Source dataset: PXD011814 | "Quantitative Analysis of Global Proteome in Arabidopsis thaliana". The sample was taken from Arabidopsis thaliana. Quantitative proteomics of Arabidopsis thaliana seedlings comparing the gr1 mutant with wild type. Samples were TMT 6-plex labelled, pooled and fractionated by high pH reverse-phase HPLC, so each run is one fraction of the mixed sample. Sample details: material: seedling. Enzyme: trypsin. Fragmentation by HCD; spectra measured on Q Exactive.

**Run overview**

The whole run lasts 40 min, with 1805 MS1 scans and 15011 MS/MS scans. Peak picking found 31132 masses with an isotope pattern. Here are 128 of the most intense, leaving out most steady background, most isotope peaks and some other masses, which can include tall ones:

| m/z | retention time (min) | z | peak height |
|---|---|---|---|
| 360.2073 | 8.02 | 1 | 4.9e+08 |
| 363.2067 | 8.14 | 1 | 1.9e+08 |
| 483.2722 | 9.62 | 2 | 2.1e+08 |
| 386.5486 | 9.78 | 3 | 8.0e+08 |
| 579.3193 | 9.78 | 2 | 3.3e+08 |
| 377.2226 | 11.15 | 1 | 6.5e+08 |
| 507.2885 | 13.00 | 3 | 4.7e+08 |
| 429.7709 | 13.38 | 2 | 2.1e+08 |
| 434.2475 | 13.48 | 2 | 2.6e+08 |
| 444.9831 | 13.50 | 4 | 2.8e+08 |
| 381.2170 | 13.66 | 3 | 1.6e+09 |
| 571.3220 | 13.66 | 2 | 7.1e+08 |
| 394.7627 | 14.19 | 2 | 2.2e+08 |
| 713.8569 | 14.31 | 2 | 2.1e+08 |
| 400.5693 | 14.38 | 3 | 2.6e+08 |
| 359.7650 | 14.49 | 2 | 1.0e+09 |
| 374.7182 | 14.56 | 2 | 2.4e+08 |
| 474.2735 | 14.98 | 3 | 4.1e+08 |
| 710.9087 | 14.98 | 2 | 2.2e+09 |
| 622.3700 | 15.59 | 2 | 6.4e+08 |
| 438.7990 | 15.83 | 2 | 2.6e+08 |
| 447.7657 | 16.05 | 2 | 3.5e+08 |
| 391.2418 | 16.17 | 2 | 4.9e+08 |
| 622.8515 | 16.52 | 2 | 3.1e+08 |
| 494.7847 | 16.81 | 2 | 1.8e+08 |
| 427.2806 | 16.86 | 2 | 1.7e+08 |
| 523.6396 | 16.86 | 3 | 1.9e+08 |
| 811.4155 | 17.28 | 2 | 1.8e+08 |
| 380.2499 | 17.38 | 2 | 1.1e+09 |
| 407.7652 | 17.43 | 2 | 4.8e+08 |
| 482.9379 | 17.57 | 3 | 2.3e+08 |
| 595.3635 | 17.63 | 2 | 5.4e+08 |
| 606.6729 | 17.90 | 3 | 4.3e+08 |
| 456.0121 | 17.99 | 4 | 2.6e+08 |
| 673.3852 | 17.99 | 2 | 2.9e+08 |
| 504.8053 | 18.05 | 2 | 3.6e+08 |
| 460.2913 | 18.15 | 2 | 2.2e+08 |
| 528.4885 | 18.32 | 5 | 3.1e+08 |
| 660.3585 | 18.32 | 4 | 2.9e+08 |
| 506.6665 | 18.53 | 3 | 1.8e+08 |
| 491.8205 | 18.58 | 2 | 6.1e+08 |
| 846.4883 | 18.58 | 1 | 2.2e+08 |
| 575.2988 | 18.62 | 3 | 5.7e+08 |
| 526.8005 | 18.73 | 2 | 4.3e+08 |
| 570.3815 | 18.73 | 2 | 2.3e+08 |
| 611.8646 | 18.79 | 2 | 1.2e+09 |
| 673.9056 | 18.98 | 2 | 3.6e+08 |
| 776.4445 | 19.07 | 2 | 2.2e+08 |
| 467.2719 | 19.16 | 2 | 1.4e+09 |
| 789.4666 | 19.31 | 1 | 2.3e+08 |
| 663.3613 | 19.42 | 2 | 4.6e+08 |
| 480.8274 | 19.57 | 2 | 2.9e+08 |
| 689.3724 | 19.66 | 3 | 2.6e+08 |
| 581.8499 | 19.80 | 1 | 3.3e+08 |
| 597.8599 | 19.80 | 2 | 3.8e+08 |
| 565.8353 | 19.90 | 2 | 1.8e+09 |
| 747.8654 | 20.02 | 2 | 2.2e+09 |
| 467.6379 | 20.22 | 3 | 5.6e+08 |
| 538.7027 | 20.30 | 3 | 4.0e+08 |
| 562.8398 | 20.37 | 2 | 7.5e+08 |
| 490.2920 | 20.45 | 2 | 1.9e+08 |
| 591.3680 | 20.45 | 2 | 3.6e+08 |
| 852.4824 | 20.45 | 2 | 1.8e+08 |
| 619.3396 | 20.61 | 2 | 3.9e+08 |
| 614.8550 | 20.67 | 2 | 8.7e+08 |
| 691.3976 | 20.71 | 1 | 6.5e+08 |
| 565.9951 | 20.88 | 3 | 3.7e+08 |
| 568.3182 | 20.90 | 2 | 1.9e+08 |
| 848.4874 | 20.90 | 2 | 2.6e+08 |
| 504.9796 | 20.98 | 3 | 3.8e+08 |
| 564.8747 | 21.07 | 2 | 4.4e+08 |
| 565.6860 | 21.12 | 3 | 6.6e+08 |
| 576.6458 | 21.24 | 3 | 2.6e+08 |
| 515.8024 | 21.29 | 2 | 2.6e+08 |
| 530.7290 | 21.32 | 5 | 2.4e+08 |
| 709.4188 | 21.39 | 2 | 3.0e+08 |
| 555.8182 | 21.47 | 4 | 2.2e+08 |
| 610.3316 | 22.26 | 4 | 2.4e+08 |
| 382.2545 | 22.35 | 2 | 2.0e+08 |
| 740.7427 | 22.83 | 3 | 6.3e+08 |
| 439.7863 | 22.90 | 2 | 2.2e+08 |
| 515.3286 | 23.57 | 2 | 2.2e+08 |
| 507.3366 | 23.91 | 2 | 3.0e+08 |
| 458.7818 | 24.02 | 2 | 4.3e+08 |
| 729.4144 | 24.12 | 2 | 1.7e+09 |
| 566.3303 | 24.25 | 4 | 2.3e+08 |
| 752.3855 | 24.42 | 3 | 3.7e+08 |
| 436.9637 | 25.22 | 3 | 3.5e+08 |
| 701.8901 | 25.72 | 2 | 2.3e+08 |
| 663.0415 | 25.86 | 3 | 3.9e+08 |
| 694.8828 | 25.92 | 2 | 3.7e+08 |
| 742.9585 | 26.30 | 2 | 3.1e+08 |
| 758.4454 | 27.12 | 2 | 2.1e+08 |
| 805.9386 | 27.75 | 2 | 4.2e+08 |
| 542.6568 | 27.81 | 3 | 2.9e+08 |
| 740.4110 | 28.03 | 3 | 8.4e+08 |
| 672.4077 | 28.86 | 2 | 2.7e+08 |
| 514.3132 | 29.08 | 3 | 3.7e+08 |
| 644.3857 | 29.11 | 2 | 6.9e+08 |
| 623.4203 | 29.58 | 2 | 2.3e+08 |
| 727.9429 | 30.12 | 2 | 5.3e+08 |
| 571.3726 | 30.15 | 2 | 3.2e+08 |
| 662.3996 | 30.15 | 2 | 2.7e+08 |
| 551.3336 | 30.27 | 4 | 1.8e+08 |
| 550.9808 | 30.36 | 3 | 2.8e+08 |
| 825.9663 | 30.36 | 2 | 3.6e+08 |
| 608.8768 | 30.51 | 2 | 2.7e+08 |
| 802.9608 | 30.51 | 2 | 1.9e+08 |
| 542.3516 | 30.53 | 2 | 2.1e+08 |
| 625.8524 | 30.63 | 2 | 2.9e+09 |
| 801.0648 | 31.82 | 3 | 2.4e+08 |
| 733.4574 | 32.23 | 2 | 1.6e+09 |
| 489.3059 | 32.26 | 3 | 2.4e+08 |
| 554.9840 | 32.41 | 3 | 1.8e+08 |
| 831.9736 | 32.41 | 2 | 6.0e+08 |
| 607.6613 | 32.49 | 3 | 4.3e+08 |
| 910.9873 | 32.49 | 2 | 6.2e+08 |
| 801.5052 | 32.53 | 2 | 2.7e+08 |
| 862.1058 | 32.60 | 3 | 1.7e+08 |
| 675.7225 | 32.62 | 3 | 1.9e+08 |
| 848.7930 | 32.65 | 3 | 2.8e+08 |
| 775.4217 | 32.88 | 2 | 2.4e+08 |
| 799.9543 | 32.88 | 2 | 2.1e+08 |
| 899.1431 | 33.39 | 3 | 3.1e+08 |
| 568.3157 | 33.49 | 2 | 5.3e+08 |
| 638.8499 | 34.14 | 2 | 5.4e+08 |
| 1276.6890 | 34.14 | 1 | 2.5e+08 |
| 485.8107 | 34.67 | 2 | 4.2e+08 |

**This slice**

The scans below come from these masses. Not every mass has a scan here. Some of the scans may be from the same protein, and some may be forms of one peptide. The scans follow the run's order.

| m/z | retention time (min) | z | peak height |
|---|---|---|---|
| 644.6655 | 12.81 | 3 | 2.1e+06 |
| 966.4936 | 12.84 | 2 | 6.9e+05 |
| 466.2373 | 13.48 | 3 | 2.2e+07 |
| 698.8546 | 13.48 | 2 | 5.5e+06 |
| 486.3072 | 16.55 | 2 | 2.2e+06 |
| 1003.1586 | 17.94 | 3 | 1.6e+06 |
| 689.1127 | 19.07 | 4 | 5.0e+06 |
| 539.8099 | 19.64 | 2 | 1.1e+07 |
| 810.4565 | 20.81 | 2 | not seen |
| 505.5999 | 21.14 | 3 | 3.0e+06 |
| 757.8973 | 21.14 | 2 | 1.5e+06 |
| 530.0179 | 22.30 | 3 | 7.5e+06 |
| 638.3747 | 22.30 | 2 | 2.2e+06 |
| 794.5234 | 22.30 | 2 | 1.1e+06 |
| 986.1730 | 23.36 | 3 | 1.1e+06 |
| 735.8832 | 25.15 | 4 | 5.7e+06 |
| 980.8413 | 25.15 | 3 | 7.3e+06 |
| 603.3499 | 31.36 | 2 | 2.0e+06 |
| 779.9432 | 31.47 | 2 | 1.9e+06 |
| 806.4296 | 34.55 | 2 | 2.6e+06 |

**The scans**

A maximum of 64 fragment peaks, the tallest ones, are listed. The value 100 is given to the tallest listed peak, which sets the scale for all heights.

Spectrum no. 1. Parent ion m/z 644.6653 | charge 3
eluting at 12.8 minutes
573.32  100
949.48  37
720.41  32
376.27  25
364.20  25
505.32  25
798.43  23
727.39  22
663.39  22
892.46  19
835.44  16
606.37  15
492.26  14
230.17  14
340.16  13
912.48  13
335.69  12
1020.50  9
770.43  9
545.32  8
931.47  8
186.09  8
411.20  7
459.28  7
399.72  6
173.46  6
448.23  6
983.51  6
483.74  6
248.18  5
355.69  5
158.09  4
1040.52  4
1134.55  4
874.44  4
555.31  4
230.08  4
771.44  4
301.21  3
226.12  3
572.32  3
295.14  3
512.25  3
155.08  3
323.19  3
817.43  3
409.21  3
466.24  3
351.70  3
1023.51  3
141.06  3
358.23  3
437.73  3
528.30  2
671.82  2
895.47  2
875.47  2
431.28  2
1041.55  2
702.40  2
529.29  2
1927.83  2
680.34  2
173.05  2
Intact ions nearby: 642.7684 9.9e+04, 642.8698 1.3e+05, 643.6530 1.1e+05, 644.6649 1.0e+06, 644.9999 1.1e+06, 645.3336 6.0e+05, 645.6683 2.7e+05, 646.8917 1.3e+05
ID: [TMT6plex]-AGTNPGANAGGN[Deamidated]GGTEK[TMT6plex] (confidence 99%)
Annotation:
573.32,b4
949.48,y8
720.41,y5
376.27,y1
505.32,y2
798.43,b7
727.39,b6
663.39,y4
892.46,y7
835.44,y6
606.37,y3
230.17,tag ion
340.16,internal-NPGA
912.48,b8
1020.50,y9
545.32,a4
931.47,y8-H2O
186.09,internal-AN
411.20,internal-PGANA
459.28,b3
983.51,b9
158.09,internal-AN-CO
1040.52,b10
1134.55,y10
874.44,y7-H2O
555.31,b4-H2O
230.08,internal-GGN[Deamidated]
301.21,b1
226.12,internal-PGA
155.08,internal-PG
323.19,y4-H2O²⁺
817.43,y6-H2O
409.21,y6-H2O²⁺
466.24,y8-H2O²⁺
351.70,y5-H2O²⁺
1023.51,b10-NH3
358.23,b2
437.73,y7-H2O²⁺
671.82,y13-NH3²⁺
431.28,a3
702.40,y5-H2O
680.34,y13²⁺
173.05,internal-GN[Deamidated]

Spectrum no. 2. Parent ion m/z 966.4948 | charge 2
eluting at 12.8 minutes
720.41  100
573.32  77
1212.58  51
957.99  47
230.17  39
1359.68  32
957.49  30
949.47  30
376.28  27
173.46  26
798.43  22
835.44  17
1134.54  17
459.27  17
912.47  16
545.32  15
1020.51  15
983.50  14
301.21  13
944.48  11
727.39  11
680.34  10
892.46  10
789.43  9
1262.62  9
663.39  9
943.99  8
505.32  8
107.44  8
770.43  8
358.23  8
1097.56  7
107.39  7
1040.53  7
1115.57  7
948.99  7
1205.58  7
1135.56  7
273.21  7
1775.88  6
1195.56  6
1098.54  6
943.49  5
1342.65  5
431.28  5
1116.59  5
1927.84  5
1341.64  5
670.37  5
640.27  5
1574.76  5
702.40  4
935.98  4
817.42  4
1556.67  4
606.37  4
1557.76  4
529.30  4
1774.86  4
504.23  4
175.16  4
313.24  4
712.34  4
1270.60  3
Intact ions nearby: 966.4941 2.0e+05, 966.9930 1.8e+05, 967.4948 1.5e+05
Same neutral mass as scan 1, at another charge and at about the same time. Recurring here: that scan's y4, y5, y6, y7, y8, y9, y10 and y13²⁺.
ID: [TMT6plex]-AGTNPGANAGGN[Deamidated]GGTEK[TMT6plex] (confidence 99%)
Annotation:
720.41,y5
573.32,b4
1212.58,b12
957.99,precursor-NH3²⁺
230.17,tag ion
1359.68,y13
957.49,precursor-H2O²⁺
949.47,y8
376.28,y1
798.43,b7
835.44,y6
1134.54,y10
459.27,b3
912.47,b8
545.32,a4
1020.51,y9
983.50,b9
301.21,b1
727.39,b6
680.34,y13²⁺
892.46,y7
1262.62,y12
663.39,y4
505.32,y2
770.43,a7
358.23,b2
1097.56,b11
1040.53,b10
1205.58,y11
273.21,a1
1195.56,b12-NH3
1342.65,y13-NH3
431.28,a3
1341.64,y13-H2O
670.37,b5
1574.76,y15
702.40,y5-H2O
817.42,y6-H2O
606.37,y3
1557.76,y15-NH3

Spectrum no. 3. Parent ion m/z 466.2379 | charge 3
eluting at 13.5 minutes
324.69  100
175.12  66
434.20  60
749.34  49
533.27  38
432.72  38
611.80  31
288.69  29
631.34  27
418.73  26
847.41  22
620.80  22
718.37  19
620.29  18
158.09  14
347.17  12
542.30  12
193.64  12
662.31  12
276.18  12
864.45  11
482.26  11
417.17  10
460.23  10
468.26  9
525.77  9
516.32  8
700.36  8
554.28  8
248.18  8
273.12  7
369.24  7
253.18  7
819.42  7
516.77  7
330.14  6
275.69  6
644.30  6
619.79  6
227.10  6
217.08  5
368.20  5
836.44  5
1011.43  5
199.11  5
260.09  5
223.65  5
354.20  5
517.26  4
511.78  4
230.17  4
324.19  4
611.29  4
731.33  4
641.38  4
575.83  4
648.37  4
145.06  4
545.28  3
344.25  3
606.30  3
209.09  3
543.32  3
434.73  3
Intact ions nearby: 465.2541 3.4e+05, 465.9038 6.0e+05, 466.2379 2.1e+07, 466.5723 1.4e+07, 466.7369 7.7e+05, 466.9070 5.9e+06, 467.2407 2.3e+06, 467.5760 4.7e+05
ID: [TMT6plex]-RFDSEVSGDR (confidence 99%)
Annotation:
324.69,b3²⁺
175.12,y1
434.20,y4
749.34,y7
533.27,y5
432.72,b5²⁺
611.80,b9²⁺
631.34,b3-NH3
847.41,b5-NH3
718.37,b4-NH3
158.09,y1-NH3
347.17,y3
193.64,b1²⁺
662.31,y6
864.45,b5
482.26,b6²⁺
417.17,y4-NH3
460.23,precursor-H2O³⁺
525.77,b7²⁺
554.28,b8²⁺
273.12,y2-NH3
516.77,b7-H2O²⁺
330.14,y3-NH3
644.30,y6-H2O
217.08,internal-SE
368.20,b4²⁺
836.44,a5
1011.43,y9
260.09,internal-SGD
517.26,b7-NH3²⁺
230.17,tag ion
731.33,y7-H2O
648.37,b3
145.06,internal-SG
545.28,b8-H2O²⁺
209.09,y4-NH3²⁺

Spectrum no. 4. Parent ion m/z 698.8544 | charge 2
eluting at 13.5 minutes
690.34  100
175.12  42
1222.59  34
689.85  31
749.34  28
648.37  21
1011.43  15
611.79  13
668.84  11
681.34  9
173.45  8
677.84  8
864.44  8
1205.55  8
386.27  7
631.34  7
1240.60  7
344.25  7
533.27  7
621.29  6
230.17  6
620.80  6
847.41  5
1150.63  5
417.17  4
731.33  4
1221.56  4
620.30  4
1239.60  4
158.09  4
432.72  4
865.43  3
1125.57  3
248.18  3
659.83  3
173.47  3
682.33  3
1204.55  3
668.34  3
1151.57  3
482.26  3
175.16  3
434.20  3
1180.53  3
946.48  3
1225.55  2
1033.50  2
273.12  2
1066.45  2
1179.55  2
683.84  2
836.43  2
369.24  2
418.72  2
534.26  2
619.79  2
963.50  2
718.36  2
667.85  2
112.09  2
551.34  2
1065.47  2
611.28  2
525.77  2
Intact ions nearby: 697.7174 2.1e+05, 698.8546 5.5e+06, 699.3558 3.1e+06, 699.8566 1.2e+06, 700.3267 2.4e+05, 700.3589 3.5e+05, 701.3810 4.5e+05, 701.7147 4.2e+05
Same neutral mass as scan 3, at another charge and at about the same time. Recurring here: scan 3's b6²⁺, b7²⁺, b9²⁺, y1, y4, y5, y7 and y9.
ID: [TMT6plex]-RFDSEVSGDR (confidence 99%)
Annotation:
690.34,precursor-NH3²⁺
175.12,y1
1222.59,b9
689.85,precursor-H2O²⁺
749.34,y7
648.37,b3
1011.43,y9
611.79,b9²⁺
864.44,b5
1205.55,b9-NH3
386.27,b1
631.34,b3-NH3
533.27,y5
230.17,tag ion
847.41,b5-NH3
417.17,y4-NH3
731.33,y7-H2O
158.09,y1-NH3
432.72,b5²⁺
482.26,b6²⁺
434.20,y4
946.48,b6-NH3
1033.50,b7-NH3
273.12,y2-NH3
963.50,b6
718.36,b4-NH3
112.09,immonium R-NH3
525.77,b7²⁺

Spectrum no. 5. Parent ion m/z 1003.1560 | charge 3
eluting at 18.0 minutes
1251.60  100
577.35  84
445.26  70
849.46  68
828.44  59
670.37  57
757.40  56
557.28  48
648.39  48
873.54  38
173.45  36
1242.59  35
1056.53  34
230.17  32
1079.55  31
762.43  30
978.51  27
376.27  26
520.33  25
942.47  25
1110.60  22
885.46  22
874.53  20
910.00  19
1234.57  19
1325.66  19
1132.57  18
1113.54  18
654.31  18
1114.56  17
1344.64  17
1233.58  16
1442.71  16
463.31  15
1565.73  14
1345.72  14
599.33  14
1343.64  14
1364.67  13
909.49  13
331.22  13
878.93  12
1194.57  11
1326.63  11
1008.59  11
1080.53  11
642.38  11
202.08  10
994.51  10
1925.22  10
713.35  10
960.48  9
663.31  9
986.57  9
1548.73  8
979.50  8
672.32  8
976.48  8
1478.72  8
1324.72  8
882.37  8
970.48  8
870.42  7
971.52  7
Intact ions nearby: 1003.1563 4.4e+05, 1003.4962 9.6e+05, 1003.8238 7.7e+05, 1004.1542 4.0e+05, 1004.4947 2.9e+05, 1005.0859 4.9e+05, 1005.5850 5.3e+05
ID: [TMT6plex]-TNPGASAGGNGETVSNIGDTESNAGGSK[TMT6plex] (confidence 99%)
Annotation:
1251.60,y11
577.35,y4
445.26,b2
849.46,y7
828.44,b7
670.37,b5
757.40,b6
648.39,y5
1242.59,b12
1056.53,b10
230.17,tag ion
1079.55,y9
762.43,y6
978.51,y8
376.27,y1
520.33,y3
942.47,b9
885.46,b8
1234.57,y11-NH3
1113.54,b11
1344.64,b13 13C
1233.58,y25²⁺
1442.71,b14
463.31,y2
1565.73,y14
599.33,b4
1343.64,b13
1364.67,y12
331.22,b1
1194.57,y10
1326.63,b13-NH3
642.38,a5
202.08,internal-SN
960.48,y8-H2O
1548.73,y14-NH3
976.48,y18²⁺
1478.72,y13

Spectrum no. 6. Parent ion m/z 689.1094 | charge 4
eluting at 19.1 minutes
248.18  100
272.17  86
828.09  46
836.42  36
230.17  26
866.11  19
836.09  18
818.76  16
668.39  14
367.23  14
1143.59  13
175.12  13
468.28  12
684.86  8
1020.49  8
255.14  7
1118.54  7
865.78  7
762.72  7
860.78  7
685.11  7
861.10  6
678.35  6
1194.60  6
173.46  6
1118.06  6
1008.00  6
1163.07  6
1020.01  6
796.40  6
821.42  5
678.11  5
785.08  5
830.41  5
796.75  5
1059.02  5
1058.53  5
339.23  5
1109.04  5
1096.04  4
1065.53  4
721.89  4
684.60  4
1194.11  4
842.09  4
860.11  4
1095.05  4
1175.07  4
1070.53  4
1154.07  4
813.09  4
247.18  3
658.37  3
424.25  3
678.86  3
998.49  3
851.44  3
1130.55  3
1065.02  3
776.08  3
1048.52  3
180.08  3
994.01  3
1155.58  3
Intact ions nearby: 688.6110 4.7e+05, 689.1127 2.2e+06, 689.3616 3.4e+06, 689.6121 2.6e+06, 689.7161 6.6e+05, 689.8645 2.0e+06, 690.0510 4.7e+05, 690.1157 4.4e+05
ID: unassigned

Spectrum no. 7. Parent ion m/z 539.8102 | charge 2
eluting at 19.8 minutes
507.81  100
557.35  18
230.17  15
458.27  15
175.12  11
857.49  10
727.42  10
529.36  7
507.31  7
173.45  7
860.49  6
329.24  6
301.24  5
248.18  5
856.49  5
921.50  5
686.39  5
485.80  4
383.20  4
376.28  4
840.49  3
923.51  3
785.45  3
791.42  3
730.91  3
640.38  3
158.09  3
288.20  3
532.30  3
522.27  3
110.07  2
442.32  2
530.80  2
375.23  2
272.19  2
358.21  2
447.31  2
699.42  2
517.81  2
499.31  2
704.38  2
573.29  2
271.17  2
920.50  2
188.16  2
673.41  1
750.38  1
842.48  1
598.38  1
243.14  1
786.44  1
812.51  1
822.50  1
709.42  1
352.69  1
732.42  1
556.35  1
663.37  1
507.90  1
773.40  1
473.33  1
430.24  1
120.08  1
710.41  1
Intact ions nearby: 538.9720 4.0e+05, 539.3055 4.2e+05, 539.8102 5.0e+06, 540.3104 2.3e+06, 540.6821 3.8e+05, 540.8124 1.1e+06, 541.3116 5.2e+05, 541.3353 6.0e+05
ID: [TMT6plex]-VLDM[Oxidation]SIR (confidence 99%)
Annotation:
507.81,precursor-CH4SO²⁺
557.35,b3
230.17,tag ion
458.27,y4-CH4SO
175.12,y1
727.42,b5-CH4SO
529.36,a3
329.24,b1
301.24,a1
686.39,y6-CH4SO
791.42,b5
640.38,b4-CH4SO
158.09,y1-NH3
288.20,y2
522.27,y4
442.32,b2
530.80,precursor-H2O²⁺
375.23,y3
358.21,y3-NH3
704.38,b4
271.17,y2-NH3
750.38,y6
773.40,b5-H2O

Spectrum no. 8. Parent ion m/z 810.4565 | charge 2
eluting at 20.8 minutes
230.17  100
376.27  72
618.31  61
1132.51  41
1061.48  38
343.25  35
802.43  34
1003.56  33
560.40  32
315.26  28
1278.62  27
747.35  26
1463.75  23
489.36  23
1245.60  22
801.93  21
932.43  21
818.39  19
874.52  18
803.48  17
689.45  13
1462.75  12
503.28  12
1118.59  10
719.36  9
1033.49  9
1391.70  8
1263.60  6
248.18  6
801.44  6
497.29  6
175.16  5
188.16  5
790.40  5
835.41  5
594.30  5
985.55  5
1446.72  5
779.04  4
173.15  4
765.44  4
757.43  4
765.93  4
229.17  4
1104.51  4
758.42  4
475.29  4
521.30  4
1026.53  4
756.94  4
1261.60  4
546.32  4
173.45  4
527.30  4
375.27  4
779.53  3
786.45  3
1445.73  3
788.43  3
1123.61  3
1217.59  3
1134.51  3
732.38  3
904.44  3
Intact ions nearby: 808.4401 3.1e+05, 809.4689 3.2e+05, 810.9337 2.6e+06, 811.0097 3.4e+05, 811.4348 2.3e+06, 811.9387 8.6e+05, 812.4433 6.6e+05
ID: no peptide assigned
Several fragments fit a peptide of similar m/z: [TMT6plex]-IC[Carbamidomethyl]DEANEAIK[TMT6plex]/2 at m/z 810.93, with y1 376.27, y2 489.36, b2 503.28, y3 560.40, b3 618.31, b4 747.35, y5 803.48, b5 818.39, y6 874.52, b6 932.43, y7 1003.56, b7 1061.48, y8 1118.59, b8 1132.51, b9 1245.60, y9 1278.62

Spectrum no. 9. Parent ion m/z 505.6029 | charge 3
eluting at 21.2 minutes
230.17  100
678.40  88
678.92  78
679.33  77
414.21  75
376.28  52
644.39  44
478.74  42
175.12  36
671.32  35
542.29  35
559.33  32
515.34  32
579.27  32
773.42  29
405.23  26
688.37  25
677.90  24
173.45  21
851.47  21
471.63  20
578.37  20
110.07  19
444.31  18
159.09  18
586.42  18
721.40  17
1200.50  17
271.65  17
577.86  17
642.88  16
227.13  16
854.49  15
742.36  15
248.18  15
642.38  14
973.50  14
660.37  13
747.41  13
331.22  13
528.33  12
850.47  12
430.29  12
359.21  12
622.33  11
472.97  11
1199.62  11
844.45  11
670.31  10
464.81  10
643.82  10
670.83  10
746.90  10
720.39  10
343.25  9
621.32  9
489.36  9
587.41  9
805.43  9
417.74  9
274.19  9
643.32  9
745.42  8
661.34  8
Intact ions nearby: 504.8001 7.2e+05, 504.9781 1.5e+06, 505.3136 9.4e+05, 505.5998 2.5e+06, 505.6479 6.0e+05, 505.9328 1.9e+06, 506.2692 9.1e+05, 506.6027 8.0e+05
ID: [TMT6plex]-ITAEEAEHMVR (confidence 90%)
Annotation:
230.17,tag ion
644.39,b4
175.12,y1
671.32,y5
542.29,y4
515.34,b3
773.42,b5
405.23,y3
110.07,immonium H
444.31,b2
271.65,y4²⁺
742.36,y6
973.50,b7
844.45,b6
670.83,b10²⁺
343.25,b1
274.19,y2

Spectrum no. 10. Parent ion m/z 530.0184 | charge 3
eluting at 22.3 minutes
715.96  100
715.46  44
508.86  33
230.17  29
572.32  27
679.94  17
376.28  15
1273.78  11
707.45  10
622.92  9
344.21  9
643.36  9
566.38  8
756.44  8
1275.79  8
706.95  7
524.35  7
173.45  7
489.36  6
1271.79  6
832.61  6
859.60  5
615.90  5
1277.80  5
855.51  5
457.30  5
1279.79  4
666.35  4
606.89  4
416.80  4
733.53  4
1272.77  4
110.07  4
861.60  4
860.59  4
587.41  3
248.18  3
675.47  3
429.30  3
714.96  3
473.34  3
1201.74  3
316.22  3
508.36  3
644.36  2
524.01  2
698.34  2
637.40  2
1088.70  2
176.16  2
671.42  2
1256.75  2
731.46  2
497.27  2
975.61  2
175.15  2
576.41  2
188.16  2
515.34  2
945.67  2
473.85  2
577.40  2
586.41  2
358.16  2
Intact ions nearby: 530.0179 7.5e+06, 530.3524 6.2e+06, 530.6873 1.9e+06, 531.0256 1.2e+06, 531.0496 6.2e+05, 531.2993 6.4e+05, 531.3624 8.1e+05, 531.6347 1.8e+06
ID: [TMT6plex]-NLDAIVK[TMT6plex]K[TMT6plex] (confidence 99%)
Annotation:
508.86,y5²⁺
230.17,tag ion
572.32,b3
376.28,y1
622.92,y7²⁺
344.21,b1
643.36,b4
566.38,y6²⁺
756.44,b5
524.35,precursor-NH3³⁺
832.61,y3
855.51,b6
457.30,b2
606.89,b7²⁺
416.80,y3²⁺
733.53,y2
429.30,a2
473.34,y4²⁺
316.22,a1
524.01,precursor-H2O³⁺

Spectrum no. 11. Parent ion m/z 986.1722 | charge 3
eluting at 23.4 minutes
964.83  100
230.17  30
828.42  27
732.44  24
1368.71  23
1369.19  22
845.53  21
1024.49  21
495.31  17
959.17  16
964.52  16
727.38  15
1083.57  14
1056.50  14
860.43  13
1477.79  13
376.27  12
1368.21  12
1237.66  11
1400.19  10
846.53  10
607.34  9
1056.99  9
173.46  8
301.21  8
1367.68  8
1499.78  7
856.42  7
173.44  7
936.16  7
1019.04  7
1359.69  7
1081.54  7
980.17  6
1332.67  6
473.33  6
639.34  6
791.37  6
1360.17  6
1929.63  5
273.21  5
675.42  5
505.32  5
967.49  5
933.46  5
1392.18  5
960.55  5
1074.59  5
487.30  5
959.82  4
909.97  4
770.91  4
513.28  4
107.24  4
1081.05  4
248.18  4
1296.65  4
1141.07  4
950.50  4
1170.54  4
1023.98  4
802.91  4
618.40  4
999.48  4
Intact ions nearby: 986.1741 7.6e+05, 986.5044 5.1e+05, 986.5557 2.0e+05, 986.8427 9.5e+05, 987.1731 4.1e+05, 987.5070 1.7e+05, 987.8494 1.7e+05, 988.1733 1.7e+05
ID: [TMT6plex]-AM[Oxidation]EVDEK[TMT6plex]PTEDYNDIGGLEK[TMT6plex] (confidence 99%)
Annotation:
964.83,precursor-CH4SO³⁺
230.17,tag ion
732.44,y5
845.53,y6
727.38,b5-CH4SO
1083.57,y15²⁺
1056.50,b14²⁺
860.43,b11²⁺
376.27,y1
1237.66,y9
301.21,b1
856.42,b6-CH4SO
1019.04,y14²⁺
980.17,precursor-H2O³⁺
639.34,b7²⁺
791.37,b5
273.21,a1
675.42,y4
505.32,y2
933.46,b12-NH3²⁺
960.55,y7
1074.59,y8
487.30,y2-H2O
513.28,b3-CH4SO
1141.07,y16²⁺
802.91,b10²⁺
618.40,y3

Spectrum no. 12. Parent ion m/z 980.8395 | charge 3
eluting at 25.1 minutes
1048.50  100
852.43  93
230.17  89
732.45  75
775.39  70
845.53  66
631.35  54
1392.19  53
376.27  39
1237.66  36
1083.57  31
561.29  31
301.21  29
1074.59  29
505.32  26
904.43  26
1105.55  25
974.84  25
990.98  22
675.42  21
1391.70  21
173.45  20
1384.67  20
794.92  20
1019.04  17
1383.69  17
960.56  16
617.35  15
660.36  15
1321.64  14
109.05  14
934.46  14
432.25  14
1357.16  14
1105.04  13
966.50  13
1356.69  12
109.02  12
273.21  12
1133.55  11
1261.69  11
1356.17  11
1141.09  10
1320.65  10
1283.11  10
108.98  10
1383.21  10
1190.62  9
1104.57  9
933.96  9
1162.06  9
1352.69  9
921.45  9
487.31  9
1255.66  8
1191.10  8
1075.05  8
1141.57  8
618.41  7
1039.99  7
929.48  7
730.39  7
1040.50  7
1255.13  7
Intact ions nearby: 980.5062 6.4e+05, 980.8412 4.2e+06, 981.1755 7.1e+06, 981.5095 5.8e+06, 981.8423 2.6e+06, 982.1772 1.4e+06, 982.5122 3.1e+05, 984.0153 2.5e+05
Against scan 11, the neutral mass is about 16.00 Da lighter. Recurring here: that scan's y5, y6, y7, y8, y9, y14²⁺, y15²⁺ and y16²⁺. Moved by the same mass, divided by the ion's charge: that scan's b5 to 775.39, b7²⁺ to 631.35, b10²⁺ to 794.92, b11²⁺ to 852.43, b14²⁺ to 1048.50.
ID: [TMT6plex]-AMEVDEK[TMT6plex]PTEDYNDIGGLEK[TMT6plex] (confidence 99%)
Annotation:
1048.50,b14²⁺
852.43,b11²⁺
230.17,tag ion
732.45,y5
775.39,b5
845.53,y6
631.35,b7²⁺
376.27,y1
1237.66,y9
1083.57,y15²⁺
561.29,b3
301.21,b1
1074.59,y8
505.32,y2
904.43,b6
974.84,precursor-H2O³⁺
990.98,b13²⁺
675.42,y4
794.92,b10²⁺
1019.04,y14²⁺
960.56,y7
660.36,b4
934.46,b12²⁺ 13C
432.25,b2
1105.04,b15²⁺
273.21,a1
1133.55,b16²⁺
1261.69,b7
1141.09,y16²⁺
1320.65,y19²⁺
1283.11,b19²⁺
1190.62,y17²⁺
933.96,b12²⁺
1162.06,b17²⁺
1352.69,y10
487.31,y2-H2O
1075.05,y15-NH3²⁺
1039.99,b14-NH3²⁺
730.39,b9²⁺
1255.13,y18²⁺

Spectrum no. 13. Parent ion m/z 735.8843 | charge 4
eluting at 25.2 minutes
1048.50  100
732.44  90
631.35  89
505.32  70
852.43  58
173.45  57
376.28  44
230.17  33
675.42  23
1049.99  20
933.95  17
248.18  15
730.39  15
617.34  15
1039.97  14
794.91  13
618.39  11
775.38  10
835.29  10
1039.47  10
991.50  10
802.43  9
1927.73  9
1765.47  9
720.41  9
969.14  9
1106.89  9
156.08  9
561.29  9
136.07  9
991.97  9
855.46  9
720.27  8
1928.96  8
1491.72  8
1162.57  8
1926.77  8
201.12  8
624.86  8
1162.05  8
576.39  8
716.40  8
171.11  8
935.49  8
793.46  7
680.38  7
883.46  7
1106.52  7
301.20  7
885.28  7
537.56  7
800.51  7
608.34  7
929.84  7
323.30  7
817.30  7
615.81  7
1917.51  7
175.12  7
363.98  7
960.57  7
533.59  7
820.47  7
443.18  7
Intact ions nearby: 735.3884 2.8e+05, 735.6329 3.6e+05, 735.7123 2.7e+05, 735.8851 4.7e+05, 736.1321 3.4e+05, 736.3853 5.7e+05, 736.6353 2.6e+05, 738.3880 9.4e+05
Same neutral mass as scan 12, at another charge and at about the same time. The peaks in common include that scan's b12²⁺, b14²⁺, b17²⁺, y1, y2, y4, y5 and y7.
ID: [TMT6plex]-AMEVDEK[TMT6plex]PTEDYNDIGGLEK[TMT6plex] (confidence 99%)
Annotation:
1048.50,b14²⁺
732.44,y5
631.35,b7²⁺
505.32,y2
852.43,b11²⁺
376.28,y1
230.17,tag ion
675.42,y4
933.95,b12²⁺
730.39,b9²⁺
1039.97,b14-NH3²⁺
794.91,b10²⁺
618.39,y3
775.38,b5
1039.47,b14-H2O²⁺
561.29,b3
136.07,immonium Y
720.27,internal-PTEDYN
1162.05,b17²⁺
171.11,internal-IG
301.20,b1
960.57,y7

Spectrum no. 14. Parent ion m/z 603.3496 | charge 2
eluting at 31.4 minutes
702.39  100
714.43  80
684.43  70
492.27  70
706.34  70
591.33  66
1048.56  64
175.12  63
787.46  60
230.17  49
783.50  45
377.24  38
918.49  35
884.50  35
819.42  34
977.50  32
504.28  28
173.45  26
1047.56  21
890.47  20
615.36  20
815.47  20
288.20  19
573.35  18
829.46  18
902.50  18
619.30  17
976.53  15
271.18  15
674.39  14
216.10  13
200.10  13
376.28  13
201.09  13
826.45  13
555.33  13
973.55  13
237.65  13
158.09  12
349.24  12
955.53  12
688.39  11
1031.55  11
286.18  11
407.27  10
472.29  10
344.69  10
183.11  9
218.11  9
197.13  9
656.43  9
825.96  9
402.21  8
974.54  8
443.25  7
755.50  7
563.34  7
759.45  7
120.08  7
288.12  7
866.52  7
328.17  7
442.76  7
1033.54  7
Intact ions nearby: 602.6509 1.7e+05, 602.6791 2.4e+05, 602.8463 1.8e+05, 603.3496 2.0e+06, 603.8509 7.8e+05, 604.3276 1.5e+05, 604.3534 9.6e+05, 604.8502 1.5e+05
ID: [TMT6plex]-FDVPVMLR (confidence 99%)
Annotation:
714.43,y6
492.27,b2
591.33,b3
175.12,y1
787.46,b5
230.17,tag ion
377.24,b1
918.49,b6
615.36,y5
288.20,y2
829.46,y7
271.18,y2-NH3
158.09,y1-NH3
349.24,a1
402.21,y3-NH3
563.34,a3
120.08,immonium F
328.17,internal-PVM

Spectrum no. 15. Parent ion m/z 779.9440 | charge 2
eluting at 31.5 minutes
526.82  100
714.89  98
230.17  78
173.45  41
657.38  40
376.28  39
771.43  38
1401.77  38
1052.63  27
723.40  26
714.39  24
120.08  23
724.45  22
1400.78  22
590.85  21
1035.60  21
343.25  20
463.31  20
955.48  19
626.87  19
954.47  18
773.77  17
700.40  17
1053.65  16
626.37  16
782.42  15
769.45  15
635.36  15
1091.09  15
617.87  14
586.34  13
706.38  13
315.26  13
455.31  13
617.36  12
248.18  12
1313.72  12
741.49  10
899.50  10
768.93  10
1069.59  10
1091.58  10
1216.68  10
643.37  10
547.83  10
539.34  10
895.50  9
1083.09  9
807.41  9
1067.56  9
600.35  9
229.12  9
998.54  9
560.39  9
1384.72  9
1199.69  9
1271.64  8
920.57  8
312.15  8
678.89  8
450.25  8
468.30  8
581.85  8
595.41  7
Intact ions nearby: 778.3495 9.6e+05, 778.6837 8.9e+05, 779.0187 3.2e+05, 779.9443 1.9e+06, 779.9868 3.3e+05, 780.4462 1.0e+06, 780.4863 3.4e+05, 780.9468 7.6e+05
ID: [TMT6plex]-LLREPVDFNNL (confidence 55%)
Annotation:
526.82,b7²⁺
230.17,tag ion
657.38,b9²⁺
771.43,precursor-NH3²⁺
1052.63,b7
714.39,b10²⁺
120.08,immonium F
724.45,b4-NH3
1035.60,b7-NH3
343.25,b1
315.26,a1
1313.72,b9
741.49,b4
600.35,b8²⁺
229.12,y2-NH3
1199.69,b8
920.57,b6-NH3
312.15,internal-PVD
595.41,b3-NH3

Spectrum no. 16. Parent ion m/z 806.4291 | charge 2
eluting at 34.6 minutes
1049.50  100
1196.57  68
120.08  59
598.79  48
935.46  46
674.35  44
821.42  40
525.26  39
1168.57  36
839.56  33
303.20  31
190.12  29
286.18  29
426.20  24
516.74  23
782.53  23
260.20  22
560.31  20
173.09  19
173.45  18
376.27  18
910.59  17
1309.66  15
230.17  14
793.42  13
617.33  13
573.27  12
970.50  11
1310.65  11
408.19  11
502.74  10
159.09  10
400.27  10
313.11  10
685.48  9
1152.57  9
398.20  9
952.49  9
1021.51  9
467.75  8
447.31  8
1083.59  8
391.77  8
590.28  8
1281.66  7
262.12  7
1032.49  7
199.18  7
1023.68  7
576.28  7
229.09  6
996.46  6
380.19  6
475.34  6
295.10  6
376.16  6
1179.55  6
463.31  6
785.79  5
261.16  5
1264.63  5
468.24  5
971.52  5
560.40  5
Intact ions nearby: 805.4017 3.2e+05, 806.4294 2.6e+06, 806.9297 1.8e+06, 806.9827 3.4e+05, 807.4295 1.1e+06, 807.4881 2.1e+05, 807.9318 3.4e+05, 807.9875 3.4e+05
ID: not identified

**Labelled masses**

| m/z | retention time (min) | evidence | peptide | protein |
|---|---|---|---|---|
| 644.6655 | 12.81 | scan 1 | [TMT6plex]-AGTNPGANAGGN[Deamidated]GGTEK[TMT6plex] | JAL5 |
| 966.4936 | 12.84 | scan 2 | [TMT6plex]-AGTNPGANAGGN[Deamidated]GGTEK[TMT6plex] | JAL5 |
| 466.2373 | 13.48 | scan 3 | [TMT6plex]-RFDSEVSGDR | RPT5B (or a close relative) |
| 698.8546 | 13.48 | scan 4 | [TMT6plex]-RFDSEVSGDR | RPT5B (or a close relative) |
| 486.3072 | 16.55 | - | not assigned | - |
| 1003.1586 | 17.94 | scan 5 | [TMT6plex]-TNPGASAGGNGETVSNIGDTESNAGGSK[TMT6plex] | JAL5 |
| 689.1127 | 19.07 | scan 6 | not assigned | - |
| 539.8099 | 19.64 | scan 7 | [TMT6plex]-VLDM[Oxidation]SIR | At5g13450 |
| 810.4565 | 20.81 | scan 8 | not assigned | - |
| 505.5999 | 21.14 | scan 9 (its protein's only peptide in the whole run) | [TMT6plex]-ITAEEAEHMVR | CML9 (rests on one peptide) |
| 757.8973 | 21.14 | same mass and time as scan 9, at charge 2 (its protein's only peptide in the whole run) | [TMT6plex]-ITAEEAEHMVR | CML9 (rests on one peptide) |
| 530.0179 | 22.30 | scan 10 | [TMT6plex]-NLDAIVK[TMT6plex]K[TMT6plex] | At5g13450 |
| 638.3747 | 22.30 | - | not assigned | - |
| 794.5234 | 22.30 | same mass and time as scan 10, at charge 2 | [TMT6plex]-NLDAIVK[TMT6plex]K[TMT6plex] | At5g13450 |
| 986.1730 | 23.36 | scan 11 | [TMT6plex]-AM[Oxidation]EVDEK[TMT6plex]PTEDYNDIGGLEK[TMT6plex] | RPT5B (or a close relative) |
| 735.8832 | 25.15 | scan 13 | [TMT6plex]-AMEVDEK[TMT6plex]PTEDYNDIGGLEK[TMT6plex] | RPT5B (or a close relative) |
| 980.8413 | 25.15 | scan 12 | [TMT6plex]-AMEVDEK[TMT6plex]PTEDYNDIGGLEK[TMT6plex] | RPT5B (or a close relative) |
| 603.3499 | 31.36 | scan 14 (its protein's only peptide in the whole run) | [TMT6plex]-FDVPVMLR | VPS36 (rests on one peptide) |
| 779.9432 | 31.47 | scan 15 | [TMT6plex]-LLREPVDFNNL (uncertain) | At5g13450, if the peptide is right |
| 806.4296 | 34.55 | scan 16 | not assigned | - |

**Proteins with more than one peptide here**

- Scans 1, 2 and 5: 2 peptides of Jacalin-related lectin 5 (JAL5, Q9ZU23). These scans cover residues 234-250 and 264-291 of its 730 residues.
- Scans 3, 4, 11, 12 and 13: 2 peptides of 26S proteasome regulatory subunit 6A homolog B (RPT5B, O04019). These scans cover residues 158-177 and 279-288 of its 423 residues. Each could also come from a close relative.
- Scans 7 and 10: 2 peptides of ATP synthase subunit O, mitochondrial (At5g13450, Q96251). These scans cover residues 140-147 and 213-219 of its 238 residues. Scan 15 may belong here too.